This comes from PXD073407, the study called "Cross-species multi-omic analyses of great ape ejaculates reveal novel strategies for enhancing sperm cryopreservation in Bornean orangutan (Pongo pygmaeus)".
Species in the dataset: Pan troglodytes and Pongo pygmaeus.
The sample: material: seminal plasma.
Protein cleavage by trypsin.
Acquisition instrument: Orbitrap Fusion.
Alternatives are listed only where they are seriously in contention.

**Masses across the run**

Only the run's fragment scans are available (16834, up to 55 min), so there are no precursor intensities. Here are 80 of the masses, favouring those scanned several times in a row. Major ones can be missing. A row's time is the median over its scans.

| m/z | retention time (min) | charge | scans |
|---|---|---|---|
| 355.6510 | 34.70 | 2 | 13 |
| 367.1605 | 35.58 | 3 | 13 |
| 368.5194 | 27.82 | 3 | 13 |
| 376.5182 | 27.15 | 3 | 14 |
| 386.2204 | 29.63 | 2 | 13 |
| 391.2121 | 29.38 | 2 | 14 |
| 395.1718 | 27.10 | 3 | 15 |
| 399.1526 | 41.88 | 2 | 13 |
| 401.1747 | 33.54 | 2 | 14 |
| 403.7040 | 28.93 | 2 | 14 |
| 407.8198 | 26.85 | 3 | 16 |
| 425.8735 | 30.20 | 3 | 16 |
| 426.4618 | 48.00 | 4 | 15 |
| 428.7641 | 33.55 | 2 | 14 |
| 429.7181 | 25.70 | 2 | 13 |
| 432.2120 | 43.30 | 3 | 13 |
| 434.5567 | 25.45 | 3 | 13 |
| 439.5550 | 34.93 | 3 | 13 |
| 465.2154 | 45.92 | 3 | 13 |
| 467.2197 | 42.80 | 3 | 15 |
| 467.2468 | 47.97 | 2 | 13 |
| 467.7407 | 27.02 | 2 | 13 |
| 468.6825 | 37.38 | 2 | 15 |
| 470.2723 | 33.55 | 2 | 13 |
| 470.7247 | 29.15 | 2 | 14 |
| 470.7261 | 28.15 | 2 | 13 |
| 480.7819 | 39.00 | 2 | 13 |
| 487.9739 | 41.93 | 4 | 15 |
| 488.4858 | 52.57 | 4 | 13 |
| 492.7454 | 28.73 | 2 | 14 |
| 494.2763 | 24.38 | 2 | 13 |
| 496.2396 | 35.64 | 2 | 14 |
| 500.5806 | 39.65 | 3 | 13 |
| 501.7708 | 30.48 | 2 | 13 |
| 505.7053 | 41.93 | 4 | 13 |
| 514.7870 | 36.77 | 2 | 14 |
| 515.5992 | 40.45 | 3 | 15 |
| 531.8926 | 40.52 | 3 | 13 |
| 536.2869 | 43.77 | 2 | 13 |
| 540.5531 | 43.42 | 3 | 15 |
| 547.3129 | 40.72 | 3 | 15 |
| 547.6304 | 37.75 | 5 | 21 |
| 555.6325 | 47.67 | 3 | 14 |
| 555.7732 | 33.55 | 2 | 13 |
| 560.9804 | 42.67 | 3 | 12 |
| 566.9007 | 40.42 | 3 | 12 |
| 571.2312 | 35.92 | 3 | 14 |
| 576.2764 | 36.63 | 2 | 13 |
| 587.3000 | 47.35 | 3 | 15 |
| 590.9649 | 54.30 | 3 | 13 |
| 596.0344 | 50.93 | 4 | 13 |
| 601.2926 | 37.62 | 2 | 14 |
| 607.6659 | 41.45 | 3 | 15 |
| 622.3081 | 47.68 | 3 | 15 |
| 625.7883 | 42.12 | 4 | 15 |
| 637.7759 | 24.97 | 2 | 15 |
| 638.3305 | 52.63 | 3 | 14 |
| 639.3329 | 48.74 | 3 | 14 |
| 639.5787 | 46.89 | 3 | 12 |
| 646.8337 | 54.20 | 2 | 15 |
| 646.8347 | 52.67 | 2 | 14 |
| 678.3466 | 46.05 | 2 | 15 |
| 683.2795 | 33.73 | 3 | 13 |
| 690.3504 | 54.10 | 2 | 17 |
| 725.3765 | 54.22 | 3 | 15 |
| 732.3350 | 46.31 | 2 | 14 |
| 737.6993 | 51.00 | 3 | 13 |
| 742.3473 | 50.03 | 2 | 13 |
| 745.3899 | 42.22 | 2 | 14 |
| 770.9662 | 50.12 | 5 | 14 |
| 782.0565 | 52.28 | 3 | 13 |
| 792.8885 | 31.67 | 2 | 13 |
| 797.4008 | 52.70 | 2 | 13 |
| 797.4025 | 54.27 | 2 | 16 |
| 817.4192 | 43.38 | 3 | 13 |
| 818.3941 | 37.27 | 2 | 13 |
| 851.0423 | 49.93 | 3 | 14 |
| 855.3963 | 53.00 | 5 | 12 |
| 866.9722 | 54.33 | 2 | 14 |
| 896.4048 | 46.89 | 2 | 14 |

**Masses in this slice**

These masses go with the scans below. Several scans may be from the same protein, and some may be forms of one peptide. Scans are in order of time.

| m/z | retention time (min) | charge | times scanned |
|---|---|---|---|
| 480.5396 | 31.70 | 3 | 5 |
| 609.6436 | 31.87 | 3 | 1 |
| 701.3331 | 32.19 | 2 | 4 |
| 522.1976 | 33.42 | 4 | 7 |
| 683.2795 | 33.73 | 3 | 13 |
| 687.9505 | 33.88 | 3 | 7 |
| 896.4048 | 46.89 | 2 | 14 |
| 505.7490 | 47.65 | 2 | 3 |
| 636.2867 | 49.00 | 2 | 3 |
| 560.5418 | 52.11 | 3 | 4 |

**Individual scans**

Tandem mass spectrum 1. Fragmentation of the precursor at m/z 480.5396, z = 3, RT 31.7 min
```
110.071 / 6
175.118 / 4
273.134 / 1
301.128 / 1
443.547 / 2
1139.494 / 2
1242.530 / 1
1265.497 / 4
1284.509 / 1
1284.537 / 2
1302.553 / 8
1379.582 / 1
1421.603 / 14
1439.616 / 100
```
Peak identities: 175.118: y1 +R; 1139.494: y8; 1302.553: y9 +Y; 301.128: b2 +HY; 1265.497: b9; 1284.537: y9-H2O; 273.134: a2; 1439.616: p; 110.071: imm(H)
Sequence: HYQINQQWER and a calcium ion in place of two protons (+37.947 Da), position not fixed by the fragments - possible
Protein: Fibronectin (FN1, A0A6D2WFV4), if the peptide is right

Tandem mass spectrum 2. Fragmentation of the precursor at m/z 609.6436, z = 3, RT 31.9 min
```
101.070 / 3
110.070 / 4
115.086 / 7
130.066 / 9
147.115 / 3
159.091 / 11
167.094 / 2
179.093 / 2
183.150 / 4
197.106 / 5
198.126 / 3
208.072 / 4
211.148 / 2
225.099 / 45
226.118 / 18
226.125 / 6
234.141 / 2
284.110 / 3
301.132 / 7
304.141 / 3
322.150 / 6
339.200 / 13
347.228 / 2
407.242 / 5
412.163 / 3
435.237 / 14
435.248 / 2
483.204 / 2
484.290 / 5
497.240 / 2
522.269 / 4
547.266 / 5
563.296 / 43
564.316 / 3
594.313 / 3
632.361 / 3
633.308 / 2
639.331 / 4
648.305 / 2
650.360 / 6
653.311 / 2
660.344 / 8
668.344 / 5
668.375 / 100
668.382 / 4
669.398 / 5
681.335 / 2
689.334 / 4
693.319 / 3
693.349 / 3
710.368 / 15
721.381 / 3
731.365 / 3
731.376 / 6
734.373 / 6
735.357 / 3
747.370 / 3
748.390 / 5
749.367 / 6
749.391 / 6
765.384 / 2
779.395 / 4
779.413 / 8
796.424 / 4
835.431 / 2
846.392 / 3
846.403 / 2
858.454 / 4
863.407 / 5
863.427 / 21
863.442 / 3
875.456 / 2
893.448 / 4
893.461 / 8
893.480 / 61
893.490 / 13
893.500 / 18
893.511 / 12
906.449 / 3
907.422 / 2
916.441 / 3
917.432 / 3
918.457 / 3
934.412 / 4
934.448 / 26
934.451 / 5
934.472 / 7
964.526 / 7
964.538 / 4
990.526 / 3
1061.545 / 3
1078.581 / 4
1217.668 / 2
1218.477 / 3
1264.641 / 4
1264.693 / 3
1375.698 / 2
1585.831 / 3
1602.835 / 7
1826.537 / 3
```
Peak identities: no assignments
Sequence: no confident match

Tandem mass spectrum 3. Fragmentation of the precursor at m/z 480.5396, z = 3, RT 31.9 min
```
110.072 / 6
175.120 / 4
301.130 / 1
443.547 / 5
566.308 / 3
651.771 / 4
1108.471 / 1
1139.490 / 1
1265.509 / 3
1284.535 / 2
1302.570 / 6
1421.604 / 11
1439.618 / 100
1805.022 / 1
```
Peak identities: 175.120: y1 +R; 1139.490: y8; 1302.570: y9 +Y; 651.771: y9++; 301.130: b2 +HY; 1265.509: b9; 1284.535: y9-H2O; 1439.618: p; 110.072: imm(H)
Sequence: HYQINQQWER + a calcium ion in place of two protons (+37.947 Da) (site open) - possible
Protein: Fibronectin (FN1, A0A6D2WFV4), if the peptide is right

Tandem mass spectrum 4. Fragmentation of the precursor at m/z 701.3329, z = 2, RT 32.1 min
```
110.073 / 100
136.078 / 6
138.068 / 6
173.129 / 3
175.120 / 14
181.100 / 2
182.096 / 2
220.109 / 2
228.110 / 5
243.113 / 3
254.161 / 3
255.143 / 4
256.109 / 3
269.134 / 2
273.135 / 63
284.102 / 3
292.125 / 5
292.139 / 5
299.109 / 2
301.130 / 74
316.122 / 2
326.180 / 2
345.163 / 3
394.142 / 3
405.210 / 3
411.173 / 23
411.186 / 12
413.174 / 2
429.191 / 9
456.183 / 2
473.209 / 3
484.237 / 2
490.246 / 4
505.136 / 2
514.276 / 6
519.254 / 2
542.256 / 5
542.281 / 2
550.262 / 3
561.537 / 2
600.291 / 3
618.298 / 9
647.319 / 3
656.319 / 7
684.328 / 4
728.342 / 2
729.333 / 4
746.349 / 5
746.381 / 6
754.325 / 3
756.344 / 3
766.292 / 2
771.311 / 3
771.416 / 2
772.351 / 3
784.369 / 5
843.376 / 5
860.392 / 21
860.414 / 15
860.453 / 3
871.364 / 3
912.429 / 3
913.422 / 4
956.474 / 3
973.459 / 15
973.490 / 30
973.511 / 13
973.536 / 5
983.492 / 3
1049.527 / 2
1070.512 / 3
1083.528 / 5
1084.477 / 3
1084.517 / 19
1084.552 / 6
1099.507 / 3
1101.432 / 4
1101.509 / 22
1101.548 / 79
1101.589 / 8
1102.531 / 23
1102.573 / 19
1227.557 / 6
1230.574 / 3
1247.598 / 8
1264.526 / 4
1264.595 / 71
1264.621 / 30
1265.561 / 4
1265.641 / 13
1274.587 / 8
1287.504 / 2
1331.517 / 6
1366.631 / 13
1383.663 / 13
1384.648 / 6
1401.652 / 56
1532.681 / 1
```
Peak identities: 175.120: y1 +R; 490.246: y3 +WE; 618.298: y4 +Q; 746.349: y5 +Q; 860.392: y6 +N; 973.490: y7 +I; 1101.548: y8 +Q; 1264.595: y9 +Y; 301.130: b2 +HY; 429.191: b3 +Q; 542.281: b4 +I; 656.319: b5 +N; 784.369: b6 +Q; 912.429: b7 +Q; 1227.557: b9 +WE; 473.209: y3-NH3; 600.291: y4-H2O; 728.342: y5-H2O; 729.333: y5-NH3; 843.376: y6-NH3; 956.474: y7-NH3; 1083.528: y8-H2O; 1084.517: y8-NH3; 1247.598: y9-NH3; 411.173: b3-H2O; 273.135: a2; 514.276: a4; 519.254: int YQIN; 110.073: imm(H); 136.078: imm(Y)
Sequence: HYQINQQWER - confident
Protein: Fibronectin (FN1, A0A6D2WFV4)

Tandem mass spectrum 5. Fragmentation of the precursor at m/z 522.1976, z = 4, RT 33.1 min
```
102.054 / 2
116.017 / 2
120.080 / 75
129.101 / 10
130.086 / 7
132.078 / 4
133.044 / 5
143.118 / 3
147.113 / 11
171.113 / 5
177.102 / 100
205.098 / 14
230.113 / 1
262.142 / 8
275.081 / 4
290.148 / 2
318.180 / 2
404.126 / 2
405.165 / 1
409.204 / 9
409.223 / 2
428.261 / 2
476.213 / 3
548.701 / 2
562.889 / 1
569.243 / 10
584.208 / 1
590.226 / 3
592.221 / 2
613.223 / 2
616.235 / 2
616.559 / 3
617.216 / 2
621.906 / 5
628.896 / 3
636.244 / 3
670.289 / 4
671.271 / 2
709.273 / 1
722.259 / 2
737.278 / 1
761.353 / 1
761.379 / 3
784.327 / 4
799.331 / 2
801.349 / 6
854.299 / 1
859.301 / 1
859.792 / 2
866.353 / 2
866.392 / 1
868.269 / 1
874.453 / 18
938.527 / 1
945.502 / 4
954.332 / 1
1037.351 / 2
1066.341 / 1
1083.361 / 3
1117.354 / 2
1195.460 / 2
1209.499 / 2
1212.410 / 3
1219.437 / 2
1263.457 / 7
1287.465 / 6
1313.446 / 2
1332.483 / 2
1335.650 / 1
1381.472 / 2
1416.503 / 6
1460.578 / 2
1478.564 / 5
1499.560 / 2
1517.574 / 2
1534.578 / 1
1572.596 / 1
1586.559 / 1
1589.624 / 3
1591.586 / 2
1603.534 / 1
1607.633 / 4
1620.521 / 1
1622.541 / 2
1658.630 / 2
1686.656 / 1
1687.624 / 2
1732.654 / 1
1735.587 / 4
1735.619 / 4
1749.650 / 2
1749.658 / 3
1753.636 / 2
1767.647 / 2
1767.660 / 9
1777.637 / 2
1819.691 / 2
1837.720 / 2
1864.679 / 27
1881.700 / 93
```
Peak identities: 147.113: y1 +K; 262.142: y2 +D; 409.204: y3 +F; 569.243: y4 +C[Carbamidomethyl]; 670.289: y5 +T; 799.331: y6 +E; 1037.351: y8 +AE[Cation:Ca]; 1263.457: y10 +PE; 1478.564: y12 +SK; 1607.633: y13 +E; 1767.647: y14 +C[Carbamidomethyl]; 1881.700: y15 +N; 205.098: b2 +GF; 1287.465: b11; 1416.503: b12 +E; 1517.574: b13 +T; 129.101: y1-H2O; 130.086: y1-NH3; 1460.578: y12-H2O; 1589.624: y13-H2O; 1749.650: y14-H2O; 1864.679: y15-NH3; 1499.560: b13-H2O; 177.102: a2; 275.081: int NC[Carbamidomethyl]; 404.126: int NC[Carbamidomethyl]E; 102.054: imm(E); 120.080: imm(F); 133.044: imm(C(cam))
Sequence: GFNC[Carbamidomethyl]ESKPEAEETC[Carbamidomethyl]FDK with a calcium ion in place of two protons (+37.947 Da) (unlocalised) - probable
Protein: Fibronectin (FN1, A0A6D2WFV4)

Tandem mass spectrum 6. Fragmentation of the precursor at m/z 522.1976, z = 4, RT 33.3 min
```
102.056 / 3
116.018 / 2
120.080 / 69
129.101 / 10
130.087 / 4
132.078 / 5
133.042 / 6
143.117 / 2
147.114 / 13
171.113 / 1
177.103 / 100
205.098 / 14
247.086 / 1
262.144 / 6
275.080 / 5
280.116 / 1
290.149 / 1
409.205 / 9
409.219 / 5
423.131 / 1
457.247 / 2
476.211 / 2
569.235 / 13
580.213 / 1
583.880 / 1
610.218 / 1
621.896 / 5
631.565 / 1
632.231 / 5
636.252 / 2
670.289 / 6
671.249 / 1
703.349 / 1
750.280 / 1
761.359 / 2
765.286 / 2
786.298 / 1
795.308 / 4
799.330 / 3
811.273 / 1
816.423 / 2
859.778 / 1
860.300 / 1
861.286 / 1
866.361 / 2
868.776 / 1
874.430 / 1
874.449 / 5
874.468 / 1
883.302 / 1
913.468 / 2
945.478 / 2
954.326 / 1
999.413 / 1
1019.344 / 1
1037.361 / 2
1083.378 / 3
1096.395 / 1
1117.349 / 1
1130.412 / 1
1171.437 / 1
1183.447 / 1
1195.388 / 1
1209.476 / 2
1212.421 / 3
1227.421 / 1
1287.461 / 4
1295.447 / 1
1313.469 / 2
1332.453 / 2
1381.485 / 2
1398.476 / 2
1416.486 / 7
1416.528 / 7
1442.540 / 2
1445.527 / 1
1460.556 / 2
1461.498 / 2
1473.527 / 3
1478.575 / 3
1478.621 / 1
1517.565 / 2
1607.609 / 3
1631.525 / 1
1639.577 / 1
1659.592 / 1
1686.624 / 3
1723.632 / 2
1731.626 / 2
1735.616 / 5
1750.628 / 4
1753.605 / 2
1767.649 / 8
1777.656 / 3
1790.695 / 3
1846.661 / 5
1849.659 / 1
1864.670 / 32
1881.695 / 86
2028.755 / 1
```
Same precursor as scan 5 and at about the same time. A modification may sit on another residue here, which would move the fragments between the two sites. The peaks in common include that scan's y3, y4, y5, y6, y12, y13, y14 and y15.
Peak identities: 147.114: y1 +K; 262.144: y2 +D; 409.205: y3 +F; 569.235: y4 +C[Carbamidomethyl]; 670.289: y5 +T; 799.330: y6 +E; 999.413: y8 +AE; 632.231: y10++ +PE[Cation:Ca]; 1478.575: y12 +SK; 1607.609: y13 +E; 1767.649: y14 +C[Carbamidomethyl]; 1881.695: y15 +N; 2028.755: y16 +F; 205.098: b2 +GF; 1287.461: b11; 1416.486: b12 +E; 1517.565: b13 +T; 129.101: y1-H2O; 130.087: y1-NH3; 1460.556: y12-H2O; 795.308: y13-H2O++; 1750.628: y14-NH3; 1864.670: y15-NH3; 1398.476: b12-H2O; 750.280: b13-H2O++; 1659.592: b14-H2O; 177.103: a2; 247.086: int NC[Carbamidomethyl]-CO; 275.080: int NC[Carbamidomethyl]; 423.131: int C[Carbamidomethyl]FD; 102.056: imm(E); 120.080: imm(F); 133.042: imm(C(cam))
Sequence: GFNC[Carbamidomethyl]ESKPEAEETC[Carbamidomethyl]FDK, carrying a calcium ion in place of two protons (+37.947 Da) at an undetermined site - probable
Protein: Fibronectin (FN1, A0A6D2WFV4)

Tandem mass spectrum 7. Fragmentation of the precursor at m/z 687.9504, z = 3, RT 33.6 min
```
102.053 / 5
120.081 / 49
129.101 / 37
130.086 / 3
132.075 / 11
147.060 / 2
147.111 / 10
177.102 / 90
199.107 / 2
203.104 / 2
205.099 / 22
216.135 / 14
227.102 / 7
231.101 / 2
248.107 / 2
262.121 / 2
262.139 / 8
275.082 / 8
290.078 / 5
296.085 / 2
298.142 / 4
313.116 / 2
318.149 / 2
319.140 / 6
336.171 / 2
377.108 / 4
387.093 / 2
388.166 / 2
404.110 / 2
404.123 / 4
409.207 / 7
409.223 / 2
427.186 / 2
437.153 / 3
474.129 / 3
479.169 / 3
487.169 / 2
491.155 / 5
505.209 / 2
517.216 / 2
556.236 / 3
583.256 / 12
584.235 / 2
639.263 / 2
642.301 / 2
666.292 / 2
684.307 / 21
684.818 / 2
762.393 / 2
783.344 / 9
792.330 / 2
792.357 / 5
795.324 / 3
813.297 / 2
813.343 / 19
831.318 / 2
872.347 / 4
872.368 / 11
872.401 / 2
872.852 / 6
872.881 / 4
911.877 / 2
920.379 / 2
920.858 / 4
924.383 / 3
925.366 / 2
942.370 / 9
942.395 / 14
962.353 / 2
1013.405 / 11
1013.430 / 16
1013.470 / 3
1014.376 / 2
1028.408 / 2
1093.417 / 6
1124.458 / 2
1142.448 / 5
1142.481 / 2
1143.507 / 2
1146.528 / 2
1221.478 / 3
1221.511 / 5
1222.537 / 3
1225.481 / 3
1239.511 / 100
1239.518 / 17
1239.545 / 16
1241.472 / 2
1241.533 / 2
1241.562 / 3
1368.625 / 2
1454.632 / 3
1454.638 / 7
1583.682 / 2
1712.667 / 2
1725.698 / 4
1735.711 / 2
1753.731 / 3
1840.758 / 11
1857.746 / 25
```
Relative to scan 5, the neutral mass is about 23.93 Da lighter. The peaks in common include scan 5's b2, y1, y2 and y3. Moved by the same mass: that scan's y8 to 1013.430, y10 to 1239.518, y12 to 1454.638, y13 to 1583.682, y15 to 1857.746.
Peak identities: 147.111: y1 +K; 262.139: y2 +D; 409.207: y3 +F; 583.256: y4 +C[Propionamide]; 684.307: y5 +T; 813.343: y6 +E; 942.395: y7 +E; 1013.430: y8 +A; 1142.481: y9 +E; 1239.518: y10 +P; 1454.638: y12 +SK; 1583.682: y13 +E; 792.357: y13++; 872.368: y14++ +C[Carbamidomethyl]; 1857.746: y15 +N; 205.099: b2 +GF; 319.140: b3 +N; 479.169: b4 +C[Carbamidomethyl]; 920.379: b8; 129.101: y1-H2O; 130.086: y1-NH3; 666.292: y5-H2O; 795.324: y6-H2O; 924.383: y7-H2O; 925.366: y7-NH3; 1124.458: y9-H2O; 1221.511: y10-H2O; 783.344: y13-H2O++; 1725.698: y14-H2O; 1840.758: y15-NH3; 920.858: y15-NH3++; 177.102: a2; 199.107: int PE-CO; 216.135: int SK; 227.102: int PE; 275.082: int NC[Carbamidomethyl]; 290.078: int C[Carbamidomethyl]E; 298.142: int PEA; 404.123: int NC[Carbamidomethyl]E; 491.155: int NC[Carbamidomethyl]ES; 505.209: int C[Carbamidomethyl]ESK; 120.081: imm(F)
Sequence: GFNC[Carbamidomethyl]ESKPEAEETC[Propionamide]FDK - probable
Protein: Fibronectin (FN1, A0A6D2WFV4)

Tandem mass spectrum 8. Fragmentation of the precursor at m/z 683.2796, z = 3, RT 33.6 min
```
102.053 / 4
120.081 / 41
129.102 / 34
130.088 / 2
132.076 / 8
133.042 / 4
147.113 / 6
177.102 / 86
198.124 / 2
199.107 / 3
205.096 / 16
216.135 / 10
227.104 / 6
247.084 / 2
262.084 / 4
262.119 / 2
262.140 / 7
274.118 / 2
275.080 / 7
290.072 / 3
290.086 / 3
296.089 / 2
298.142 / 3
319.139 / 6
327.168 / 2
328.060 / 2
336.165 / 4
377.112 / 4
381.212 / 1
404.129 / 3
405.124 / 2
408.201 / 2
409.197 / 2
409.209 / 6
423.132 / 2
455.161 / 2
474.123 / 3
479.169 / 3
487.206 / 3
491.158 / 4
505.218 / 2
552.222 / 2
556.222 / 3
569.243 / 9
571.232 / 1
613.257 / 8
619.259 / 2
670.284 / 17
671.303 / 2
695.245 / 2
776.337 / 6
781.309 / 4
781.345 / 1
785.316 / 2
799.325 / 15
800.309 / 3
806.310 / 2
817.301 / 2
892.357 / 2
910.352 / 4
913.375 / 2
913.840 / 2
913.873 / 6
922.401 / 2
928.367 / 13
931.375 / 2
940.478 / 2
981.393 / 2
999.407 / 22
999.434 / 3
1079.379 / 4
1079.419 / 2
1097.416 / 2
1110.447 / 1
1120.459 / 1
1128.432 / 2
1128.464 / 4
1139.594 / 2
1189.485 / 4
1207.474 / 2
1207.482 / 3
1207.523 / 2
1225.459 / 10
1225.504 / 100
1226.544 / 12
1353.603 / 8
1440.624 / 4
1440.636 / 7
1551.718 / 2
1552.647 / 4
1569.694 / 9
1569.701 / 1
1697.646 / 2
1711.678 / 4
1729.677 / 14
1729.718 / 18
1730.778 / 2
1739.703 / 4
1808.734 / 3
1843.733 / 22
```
Against scan 7, the neutral mass is about 14.01 Da lighter. Shared peaks include scan 7's b2, b3, b4, y1, y2 and y3. Moved by the same mass: that scan's y4 to 569.243, y5 to 670.284, y6 to 799.325, y7 to 928.367, y8 to 999.407.
Peak identities: 147.113: y1 +K; 262.140: y2 +D; 409.209: y3 +F; 569.243: y4 +C[Carbamidomethyl]; 670.284: y5 +T; 799.325: y6 +E; 928.367: y7 +E; 999.407: y8 +A; 1128.464: y9 +E; 1225.504: y10 +P; 613.257: y10++; 1353.603: y11 +K; 1440.636: y12 +S; 1569.694: y13 +E; 1729.718: y14 +C[Carbamidomethyl]; 1843.733: y15 +N; 205.096: b2 +GF; 319.139: b3 +N; 479.169: b4 +C[Carbamidomethyl]; 695.245: b6 +ES; 1120.459: b10; 129.102: y1-H2O; 130.088: y1-NH3; 552.222: y4-NH3; 781.309: y6-H2O; 910.352: y7-H2O; 981.393: y8-H2O; 1110.447: y9-H2O; 556.222: y9-NH3++; 1207.482: y10-H2O; 1552.647: y13-NH3; 776.337: y13-H2O++; 1711.678: y14-H2O; 913.375: y15-H2O++; 913.873: y15-NH3++; 806.310: b7-NH3; 177.102: a2; 198.124: int SK-H2O; 199.107: int PE-CO; 216.135: int SK; 227.104: int PE; 247.084: int NC[Carbamidomethyl]-CO; 262.084: int TC[Carbamidomethyl]; 262.119: int FN; 275.080: int NC[Carbamidomethyl]; 298.142: int PEA; 377.112: int C[Carbamidomethyl]ES; 423.132: int C[Carbamidomethyl]FD; 491.158: int NC[Carbamidomethyl]ES; 120.081: imm(F); 133.042: imm(C(cam))
Sequence: GFNC[Carbamidomethyl]ESKPEAEETC[Carbamidomethyl]FDK - confident
Protein: Fibronectin (FN1, A0A6D2WFV4)

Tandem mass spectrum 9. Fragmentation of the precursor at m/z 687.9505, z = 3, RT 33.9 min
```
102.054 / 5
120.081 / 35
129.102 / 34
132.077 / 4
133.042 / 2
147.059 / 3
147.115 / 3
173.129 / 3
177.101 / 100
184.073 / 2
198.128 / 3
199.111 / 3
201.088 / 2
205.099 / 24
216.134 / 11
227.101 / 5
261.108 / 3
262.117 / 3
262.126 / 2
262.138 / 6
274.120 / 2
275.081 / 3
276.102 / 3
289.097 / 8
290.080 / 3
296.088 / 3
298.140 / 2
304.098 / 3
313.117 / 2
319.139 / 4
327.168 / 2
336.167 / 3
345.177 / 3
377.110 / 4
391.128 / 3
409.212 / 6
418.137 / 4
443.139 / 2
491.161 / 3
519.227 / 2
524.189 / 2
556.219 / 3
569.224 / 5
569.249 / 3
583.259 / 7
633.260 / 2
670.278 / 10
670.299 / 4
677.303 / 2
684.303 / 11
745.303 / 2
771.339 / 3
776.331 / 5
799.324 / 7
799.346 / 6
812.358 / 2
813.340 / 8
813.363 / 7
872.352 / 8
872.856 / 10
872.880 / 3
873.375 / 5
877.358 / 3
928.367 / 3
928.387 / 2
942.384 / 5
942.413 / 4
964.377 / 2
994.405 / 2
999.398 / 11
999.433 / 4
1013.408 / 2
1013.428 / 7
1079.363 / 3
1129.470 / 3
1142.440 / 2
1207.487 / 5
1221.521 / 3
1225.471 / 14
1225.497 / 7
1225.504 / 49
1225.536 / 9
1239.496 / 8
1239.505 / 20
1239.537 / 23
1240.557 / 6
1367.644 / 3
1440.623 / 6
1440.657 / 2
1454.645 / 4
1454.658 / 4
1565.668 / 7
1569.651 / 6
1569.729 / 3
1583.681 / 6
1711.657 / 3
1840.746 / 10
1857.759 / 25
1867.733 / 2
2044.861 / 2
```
Same precursor as scan 7 and at about the same time. A modification may sit on another residue here, which would move the fragments between the two sites. Recurring here: that scan's b2, b3, y1, y2, y3, y14++ and y15.
Peak identities: 147.115: y1 +K; 262.138: y2 +D; 409.212: y3 +F; 569.249: y4 +C[Carbamidomethyl]; 670.278: y5 +T; 799.324: y6 +E; 928.367: y7 +E; 999.398: y8 +A; 1225.504: y10 +PE; 677.303: y11++ +K; 1440.623: y12 +S; 1569.651: y13 +E; 872.352: y14++ +C[Propionamide]; 1857.759: y15 +N; 205.099: b2 +GF; 319.139: b3 +N; 129.102: y1-H2O; 556.219: y9-NH3++; 1207.487: y10-H2O; 776.331: y13-H2O++; 1840.746: y15-NH3; 994.405: y16-NH3++; 177.101: a2; 201.088: int EA; 216.134: int SK; 227.101: int PE; 262.117: int FN; 289.097: int NC[Propionamide]; 298.140: int PEA; 327.168: int ESK-H2O; 345.177: int ESK; 391.128: int C[Propionamide]ES; 418.137: int NC[Propionamide]E; 102.054: imm(E); 120.081: imm(F); 133.042: imm(C(cam)); 872.856: y14++ 13C
Sequence: GFNC[Propionamide]ESKPEAEETC[Carbamidomethyl]FDK - probable
Protein: Fibronectin (FN1, A0A6D2WFV4)

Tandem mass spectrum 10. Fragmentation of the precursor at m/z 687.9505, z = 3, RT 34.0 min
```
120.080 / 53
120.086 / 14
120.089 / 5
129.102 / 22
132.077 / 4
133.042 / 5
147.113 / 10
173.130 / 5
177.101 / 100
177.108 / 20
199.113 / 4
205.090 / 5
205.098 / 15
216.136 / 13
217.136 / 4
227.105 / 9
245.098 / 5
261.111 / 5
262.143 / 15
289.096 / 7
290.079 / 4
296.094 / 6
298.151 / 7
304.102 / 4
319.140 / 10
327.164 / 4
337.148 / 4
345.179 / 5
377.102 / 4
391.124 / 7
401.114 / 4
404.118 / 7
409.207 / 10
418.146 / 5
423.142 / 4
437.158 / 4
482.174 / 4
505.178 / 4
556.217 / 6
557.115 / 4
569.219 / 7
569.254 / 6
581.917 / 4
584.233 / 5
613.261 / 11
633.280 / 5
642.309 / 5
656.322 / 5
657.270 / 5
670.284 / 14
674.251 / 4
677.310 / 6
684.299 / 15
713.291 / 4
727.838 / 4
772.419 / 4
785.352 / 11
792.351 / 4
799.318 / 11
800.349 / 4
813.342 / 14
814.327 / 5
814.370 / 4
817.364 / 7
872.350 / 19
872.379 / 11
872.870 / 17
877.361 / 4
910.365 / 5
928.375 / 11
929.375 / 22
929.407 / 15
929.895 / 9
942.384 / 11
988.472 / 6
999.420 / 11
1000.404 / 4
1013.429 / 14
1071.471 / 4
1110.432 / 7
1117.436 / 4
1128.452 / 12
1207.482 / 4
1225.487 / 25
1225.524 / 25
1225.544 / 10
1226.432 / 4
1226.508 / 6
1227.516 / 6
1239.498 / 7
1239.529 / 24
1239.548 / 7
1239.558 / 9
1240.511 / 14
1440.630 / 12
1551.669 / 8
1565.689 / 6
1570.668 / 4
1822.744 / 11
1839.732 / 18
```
Relative to scan 8, this peptide measures about 14.01 Da heavier. Shared peaks include scan 8's y5, y6, y7, y8, y9, y10, y10++ and y12.
Peak identities: 147.113: y1 +K; 262.143: y2 +D; 409.207: y3 +F; 670.284: y5 +TC[Carbamidomethyl]; 799.318: y6 +E; 928.375: y7 +E; 999.420: y8 +A; 1128.452: y9 +E; 1225.487: y10 +P; 613.261: y10++; 677.310: y11++ +K; 1440.630: y12 +S; 792.351: y13++ +E[Methyl]; 872.350: y14++ +C[Carbamidomethyl]; 929.375: y15++ +N; 205.098: b2 +GF; 319.140: b3 +N; 129.102: y1-H2O; 910.365: y7-H2O; 1110.432: y9-H2O; 556.217: y9-NH3++; 1207.482: y10-H2O; 1565.689: y13-H2O; 1839.732: y15-H2O; 177.101: a2; 216.136: int SK; 657.270: int PEAEET; 120.080: imm(F); 133.042: imm(C(cam))
Sequence: GFNC[Carbamidomethyl]E[Methyl]SKPEAEETC[Carbamidomethyl]FDK - likely / GFNC[Carbamidomethyl]ESK[Methyl]PEAEETC[Carbamidomethyl]FDK - unlikely
These differ only in where the modification sits.
Protein: Fibronectin (FN1, A0A6D2WFV4)

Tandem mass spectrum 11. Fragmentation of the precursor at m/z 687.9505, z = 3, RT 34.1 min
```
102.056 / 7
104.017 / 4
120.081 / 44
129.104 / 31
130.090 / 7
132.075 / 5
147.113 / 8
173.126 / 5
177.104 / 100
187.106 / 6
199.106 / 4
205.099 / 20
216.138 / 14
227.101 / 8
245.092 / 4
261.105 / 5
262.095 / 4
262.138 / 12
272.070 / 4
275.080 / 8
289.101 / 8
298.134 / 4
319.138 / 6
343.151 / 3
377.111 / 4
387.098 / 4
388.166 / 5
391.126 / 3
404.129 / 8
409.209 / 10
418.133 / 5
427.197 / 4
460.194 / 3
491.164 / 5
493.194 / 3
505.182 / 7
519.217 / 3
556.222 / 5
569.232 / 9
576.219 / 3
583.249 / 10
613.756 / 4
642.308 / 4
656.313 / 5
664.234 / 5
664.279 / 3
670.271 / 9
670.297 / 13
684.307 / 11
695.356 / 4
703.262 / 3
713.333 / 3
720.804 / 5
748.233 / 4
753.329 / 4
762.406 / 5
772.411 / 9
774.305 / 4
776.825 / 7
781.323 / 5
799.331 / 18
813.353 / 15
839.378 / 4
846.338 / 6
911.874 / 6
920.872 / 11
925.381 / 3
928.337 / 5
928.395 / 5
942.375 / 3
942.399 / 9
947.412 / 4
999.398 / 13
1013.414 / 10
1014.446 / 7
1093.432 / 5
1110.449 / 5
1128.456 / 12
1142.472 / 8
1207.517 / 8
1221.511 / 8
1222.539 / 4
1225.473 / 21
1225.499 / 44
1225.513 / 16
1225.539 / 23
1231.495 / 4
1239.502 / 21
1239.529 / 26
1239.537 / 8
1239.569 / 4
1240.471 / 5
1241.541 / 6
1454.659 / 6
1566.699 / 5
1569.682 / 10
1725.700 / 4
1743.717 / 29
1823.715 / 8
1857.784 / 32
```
Compared with scan 8, this peptide measures about 14.01 Da heavier. The peaks in common include scan 8's b2, b3, y1, y2, y3, y4, y5 and y6. Moved by the same mass: that scan's y7 to 942.399, y8 to 1013.414, y9 to 1142.472, y10 to 1239.529, y12 to 1454.659.
Peak identities: 147.113: y1 +K; 262.138: y2 +D; 409.209: y3 +F; 569.232: y4 +C[Carbamidomethyl]; 670.297: y5 +T; 799.331: y6 +E; 942.399: y7 +E[Methyl]; 1013.414: y8 +A; 1142.472: y9 +E; 1239.529: y10 +P; 684.307: y11++ +K; 1454.659: y12 +S; 1743.717: y14 +C[Carbamidomethyl]E; 1857.784: y15 +N; 205.099: b2 +GF; 319.138: b3 +N; 781.323: y6-H2O; 1221.511: y10-H2O; 1725.700: y14-H2O; 920.872: y15-NH3++; 177.104: a2; 199.106: int PE-CO; 227.101: int PE; 275.080: int NC[Carbamidomethyl]; 377.111: int C[Carbamidomethyl]ES; 391.126: int ETC[Carbamidomethyl]; 102.056: imm(E); 120.081: imm(F)
Sequence: GFNC[Carbamidomethyl]ESKPEAE[Methyl]ETC[Carbamidomethyl]FDK - likely / GFNC[Carbamidomethyl]ESKPE[Methyl]AEETC[Carbamidomethyl]FDK - unlikely
These differ only in where the modification sits.
Protein: Fibronectin (FN1, A0A6D2WFV4), if the peptide is right

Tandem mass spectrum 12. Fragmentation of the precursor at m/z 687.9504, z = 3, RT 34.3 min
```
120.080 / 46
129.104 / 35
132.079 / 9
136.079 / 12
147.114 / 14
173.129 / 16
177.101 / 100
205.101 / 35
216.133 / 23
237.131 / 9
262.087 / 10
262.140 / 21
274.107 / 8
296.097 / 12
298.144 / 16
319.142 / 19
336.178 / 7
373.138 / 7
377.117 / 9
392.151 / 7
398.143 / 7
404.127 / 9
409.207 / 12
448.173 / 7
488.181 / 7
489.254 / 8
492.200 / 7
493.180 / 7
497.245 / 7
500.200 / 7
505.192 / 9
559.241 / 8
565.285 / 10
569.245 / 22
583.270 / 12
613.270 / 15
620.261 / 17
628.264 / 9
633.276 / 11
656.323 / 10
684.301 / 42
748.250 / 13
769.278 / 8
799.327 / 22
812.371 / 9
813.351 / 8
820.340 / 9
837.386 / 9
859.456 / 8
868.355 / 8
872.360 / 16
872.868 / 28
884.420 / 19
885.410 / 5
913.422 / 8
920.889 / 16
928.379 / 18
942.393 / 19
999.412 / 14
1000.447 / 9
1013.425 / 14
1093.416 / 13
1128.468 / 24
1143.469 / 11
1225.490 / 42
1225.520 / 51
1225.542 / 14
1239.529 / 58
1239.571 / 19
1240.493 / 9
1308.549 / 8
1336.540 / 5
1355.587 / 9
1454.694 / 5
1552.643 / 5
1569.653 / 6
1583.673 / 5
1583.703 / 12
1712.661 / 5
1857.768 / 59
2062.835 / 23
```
Peak identities: 147.114: y1 +K; 262.140: y2 +D; 409.207: y3 +F; 569.245: y4 +C[Carbamidomethyl]; 799.327: y6 +ET; 928.379: y7 +E; 999.412: y8 +A; 500.200: y8++; 1239.529: y10 +PE[Methyl]; 620.261: y10++; 684.301: y11++ +K; 1583.703: y13 +ES; 872.360: y14++ +C[Carbamidomethyl]; 1857.768: y15 +N; 205.101: b2 +GF; 319.142: b3 +N; 129.104: y1-H2O; 920.889: y15-NH3++; 559.241: b10-NH3++; 177.101: a2; 216.133: int SK; 262.087: int TC[Carbamidomethyl]; 377.117: int C[Carbamidomethyl]ES; 404.127: int NC[Carbamidomethyl]E; 120.080: imm(F); 872.868: y14++ 13C
Sequence: GFNC[Carbamidomethyl]ESKPE[Methyl]AEETC[Carbamidomethyl]FDK - unlikely / GFNC[Carbamidomethyl]ESKPEAE[Methyl]ETC[Carbamidomethyl]FDK - unlikely / GFNC[Carbamidomethyl]ESKPEAEE[Methyl]TC[Carbamidomethyl]FDK - unlikely / GFNC[Carbamidomethyl]E[Methyl]SKPEAEETC[Carbamidomethyl]FDK - unlikely
These differ only in where the modification sits.
Protein: Fibronectin (FN1, A0A6D2WFV4), if the peptide is right

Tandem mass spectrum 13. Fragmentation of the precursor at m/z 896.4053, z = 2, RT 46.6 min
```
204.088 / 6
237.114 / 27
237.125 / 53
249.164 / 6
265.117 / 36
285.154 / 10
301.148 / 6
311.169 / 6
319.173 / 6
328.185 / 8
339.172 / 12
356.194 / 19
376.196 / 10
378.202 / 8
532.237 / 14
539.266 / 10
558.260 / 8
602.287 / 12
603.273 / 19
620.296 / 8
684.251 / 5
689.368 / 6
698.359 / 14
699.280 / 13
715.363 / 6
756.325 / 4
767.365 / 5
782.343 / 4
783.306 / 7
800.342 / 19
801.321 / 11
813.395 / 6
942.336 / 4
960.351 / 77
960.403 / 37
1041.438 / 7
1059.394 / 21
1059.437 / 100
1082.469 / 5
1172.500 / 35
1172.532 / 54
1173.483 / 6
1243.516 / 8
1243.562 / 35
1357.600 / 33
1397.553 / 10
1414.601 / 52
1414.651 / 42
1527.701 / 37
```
Peak identities: 319.173: y3 +GSR; 376.196: y4 +G; 539.266: y5 +Y; 699.280: y6 +C[Carbamidomethyl]; 800.342: y7 +T; 960.351: y8 +C[Carbamidomethyl]; 1059.437: y9 +V; 1172.532: y10 +L; 1243.562: y11 +A; 1357.600: y12 +N; 1414.601: y13 +G; 1527.701: y14 +L; 265.117: b2 +TY; 378.202: b3 +L; 620.296: b6 +GNA; 783.306: y7-NH3; 1041.438: y9-H2O; 532.237: b5-NH3; 602.287: b6-H2O; 603.273: b6-NH3; 237.125: a2; 285.154: int LGN; 356.194: int LGNA
Sequence: TYLGNALVC[Carbamidomethyl]TC[Carbamidomethyl]YGGSR - confident
Protein: Fibronectin (FN1, A0A6D2WFV4)

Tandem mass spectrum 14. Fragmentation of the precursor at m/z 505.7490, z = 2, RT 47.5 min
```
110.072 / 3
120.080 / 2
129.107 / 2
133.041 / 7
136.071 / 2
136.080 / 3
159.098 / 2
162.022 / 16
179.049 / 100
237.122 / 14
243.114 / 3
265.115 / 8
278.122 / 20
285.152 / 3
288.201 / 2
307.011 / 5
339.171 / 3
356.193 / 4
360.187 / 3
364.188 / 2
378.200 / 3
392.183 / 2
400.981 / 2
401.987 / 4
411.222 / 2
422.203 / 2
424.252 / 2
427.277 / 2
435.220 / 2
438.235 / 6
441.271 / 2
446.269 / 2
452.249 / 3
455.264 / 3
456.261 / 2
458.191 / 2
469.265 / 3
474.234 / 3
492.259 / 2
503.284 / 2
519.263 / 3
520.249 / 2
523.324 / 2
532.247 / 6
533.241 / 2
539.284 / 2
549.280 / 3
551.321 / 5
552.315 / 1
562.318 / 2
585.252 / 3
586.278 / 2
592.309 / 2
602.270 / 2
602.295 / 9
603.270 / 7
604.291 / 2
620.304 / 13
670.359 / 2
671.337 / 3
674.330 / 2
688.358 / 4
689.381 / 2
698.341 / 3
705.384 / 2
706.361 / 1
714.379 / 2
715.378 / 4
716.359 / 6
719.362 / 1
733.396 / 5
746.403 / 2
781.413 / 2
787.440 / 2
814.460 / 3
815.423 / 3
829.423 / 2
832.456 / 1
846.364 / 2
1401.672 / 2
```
Compared with scan 13, the neutral mass is about 781.31 Da lighter. Shared peaks include scan 13's b2, b3 and b6. Moved by the same mass: scan 13's y9 to 278.122 (y2 here).
Peak identities: 179.049: y1 +C[Carbamidomethyl]; 278.122: y2 +V; 265.115: b2 +TY; 378.200: b3 +L; 435.220: b4 +G; 620.304: b6 +NA; 733.396: b7 +L; 832.456: b8 +V; 360.187: b3-H2O; 532.247: b5-NH3; 602.295: b6-H2O; 603.270: b6-NH3; 715.378: b7-H2O; 716.359: b7-NH3; 814.460: b8-H2O; 815.423: b8-NH3; 237.122: a2; 592.309: a6; 356.193: int LGNA
Sequence: TYLGNALVC[Carbamidomethyl] - confident
Protein: Fibronectin (FN1, A0A6D2WFV4)

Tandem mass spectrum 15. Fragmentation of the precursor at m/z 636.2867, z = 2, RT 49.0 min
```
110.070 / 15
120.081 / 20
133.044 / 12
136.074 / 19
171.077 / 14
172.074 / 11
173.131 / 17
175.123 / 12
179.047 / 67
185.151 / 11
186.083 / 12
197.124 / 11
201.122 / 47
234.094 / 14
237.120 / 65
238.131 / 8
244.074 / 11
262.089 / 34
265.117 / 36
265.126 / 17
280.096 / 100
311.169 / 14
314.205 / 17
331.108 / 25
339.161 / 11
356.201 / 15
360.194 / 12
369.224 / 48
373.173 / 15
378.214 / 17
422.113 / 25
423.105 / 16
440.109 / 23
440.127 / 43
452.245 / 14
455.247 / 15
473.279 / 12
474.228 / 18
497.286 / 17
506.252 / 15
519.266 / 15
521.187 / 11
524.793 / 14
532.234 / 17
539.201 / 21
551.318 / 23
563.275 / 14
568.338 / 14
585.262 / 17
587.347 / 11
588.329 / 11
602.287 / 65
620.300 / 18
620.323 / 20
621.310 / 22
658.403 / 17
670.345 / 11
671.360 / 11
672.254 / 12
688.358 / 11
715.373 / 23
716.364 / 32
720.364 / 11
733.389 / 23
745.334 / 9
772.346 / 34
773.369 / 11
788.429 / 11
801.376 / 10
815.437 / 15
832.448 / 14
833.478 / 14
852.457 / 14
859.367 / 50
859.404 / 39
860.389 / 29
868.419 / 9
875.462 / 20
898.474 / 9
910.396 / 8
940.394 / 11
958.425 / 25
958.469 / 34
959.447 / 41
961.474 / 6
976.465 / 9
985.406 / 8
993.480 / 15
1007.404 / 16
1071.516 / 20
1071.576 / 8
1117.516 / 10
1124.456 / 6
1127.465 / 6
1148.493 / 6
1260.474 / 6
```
Compared with scan 14, the neutral mass is about 261.08 Da heavier. The peaks in common include scan 14's b2, b6, b7, b8 and y1. Moved by the same mass: that scan's y2 to 539.201 (y4 here).
Peak identities: 179.047: y1 +C[Carbamidomethyl]; 280.096: y2 +T; 440.127: y3 +C[Carbamidomethyl]; 539.201: y4 +V; 265.117: b2 +TY; 620.300: b6; 733.389: b7 +L; 832.448: b8 +V; 262.089: y2-H2O; 422.113: y3-H2O; 521.187: y4-H2O; 360.194: b3-H2O; 532.234: b5-NH3; 602.287: b6-H2O; 715.373: b7-H2O; 716.364: b7-NH3; 815.437: b8-NH3; 237.120: a2; 133.044: imm(C(cam)); 136.074: imm(Y)
Sequence: TYLGNALVC[Carbamidomethyl]TC[Carbamidomethyl] - confident
Protein: Fibronectin (FN1, A0A6D2WFV4)

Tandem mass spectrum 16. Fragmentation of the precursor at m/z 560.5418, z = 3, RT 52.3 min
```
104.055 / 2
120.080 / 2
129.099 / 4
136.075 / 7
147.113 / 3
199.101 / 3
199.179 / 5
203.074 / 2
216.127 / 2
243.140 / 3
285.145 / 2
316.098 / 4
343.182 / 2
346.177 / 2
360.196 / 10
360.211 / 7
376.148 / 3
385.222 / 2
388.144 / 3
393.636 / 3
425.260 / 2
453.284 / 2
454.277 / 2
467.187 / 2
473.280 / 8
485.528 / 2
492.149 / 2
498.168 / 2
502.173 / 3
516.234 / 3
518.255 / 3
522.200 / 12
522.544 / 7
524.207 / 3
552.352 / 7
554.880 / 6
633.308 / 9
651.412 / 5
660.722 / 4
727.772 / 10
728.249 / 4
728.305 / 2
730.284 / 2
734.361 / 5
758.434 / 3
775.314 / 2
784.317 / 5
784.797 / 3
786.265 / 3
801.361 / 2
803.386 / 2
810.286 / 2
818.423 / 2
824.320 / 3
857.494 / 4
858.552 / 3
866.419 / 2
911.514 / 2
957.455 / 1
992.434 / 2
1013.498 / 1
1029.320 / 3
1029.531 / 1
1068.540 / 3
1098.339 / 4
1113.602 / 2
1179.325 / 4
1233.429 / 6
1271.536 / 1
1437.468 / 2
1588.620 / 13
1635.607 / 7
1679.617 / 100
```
Peak identities: no assignments
Sequence: unknown

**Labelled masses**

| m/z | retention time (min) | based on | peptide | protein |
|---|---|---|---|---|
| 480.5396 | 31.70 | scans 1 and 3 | HYQINQQWER + a calcium ion in place of two protons (+37.947 Da) (site open) (only a guess) | FN1, if the peptide is right |
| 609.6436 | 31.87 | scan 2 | not assigned | - |
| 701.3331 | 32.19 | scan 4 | HYQINQQWER | FN1 |
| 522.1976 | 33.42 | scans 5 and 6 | GFNC[Carbamidomethyl]ESKPEAEETC[Carbamidomethyl]FDK + a calcium ion in place of two protons (+37.947 Da) (site open) | FN1 |
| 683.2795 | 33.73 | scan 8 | GFNC[Carbamidomethyl]ESKPEAEETC[Carbamidomethyl]FDK | FN1 |
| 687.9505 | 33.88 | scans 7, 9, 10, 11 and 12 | GFNC[Carbamidomethyl]ESKPEAEETC[Propionamide]FDK | FN1 |
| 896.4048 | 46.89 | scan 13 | TYLGNALVC[Carbamidomethyl]TC[Carbamidomethyl]YGGSR | FN1 |
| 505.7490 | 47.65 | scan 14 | TYLGNALVC[Carbamidomethyl] | FN1 |
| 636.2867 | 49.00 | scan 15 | TYLGNALVC[Carbamidomethyl]TC[Carbamidomethyl] | FN1 |
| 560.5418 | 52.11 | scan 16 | not assigned | - |

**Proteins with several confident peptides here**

- Scans 4, 5, 6, 7, 8, 9, 10, 13, 14 and 15: 5 peptides of Fibronectin (FN1, A0A6D2WFV4). These scans cover residues 58-100 of its 2477 residues. Scans 1, 3, 11 and 12 may belong here too.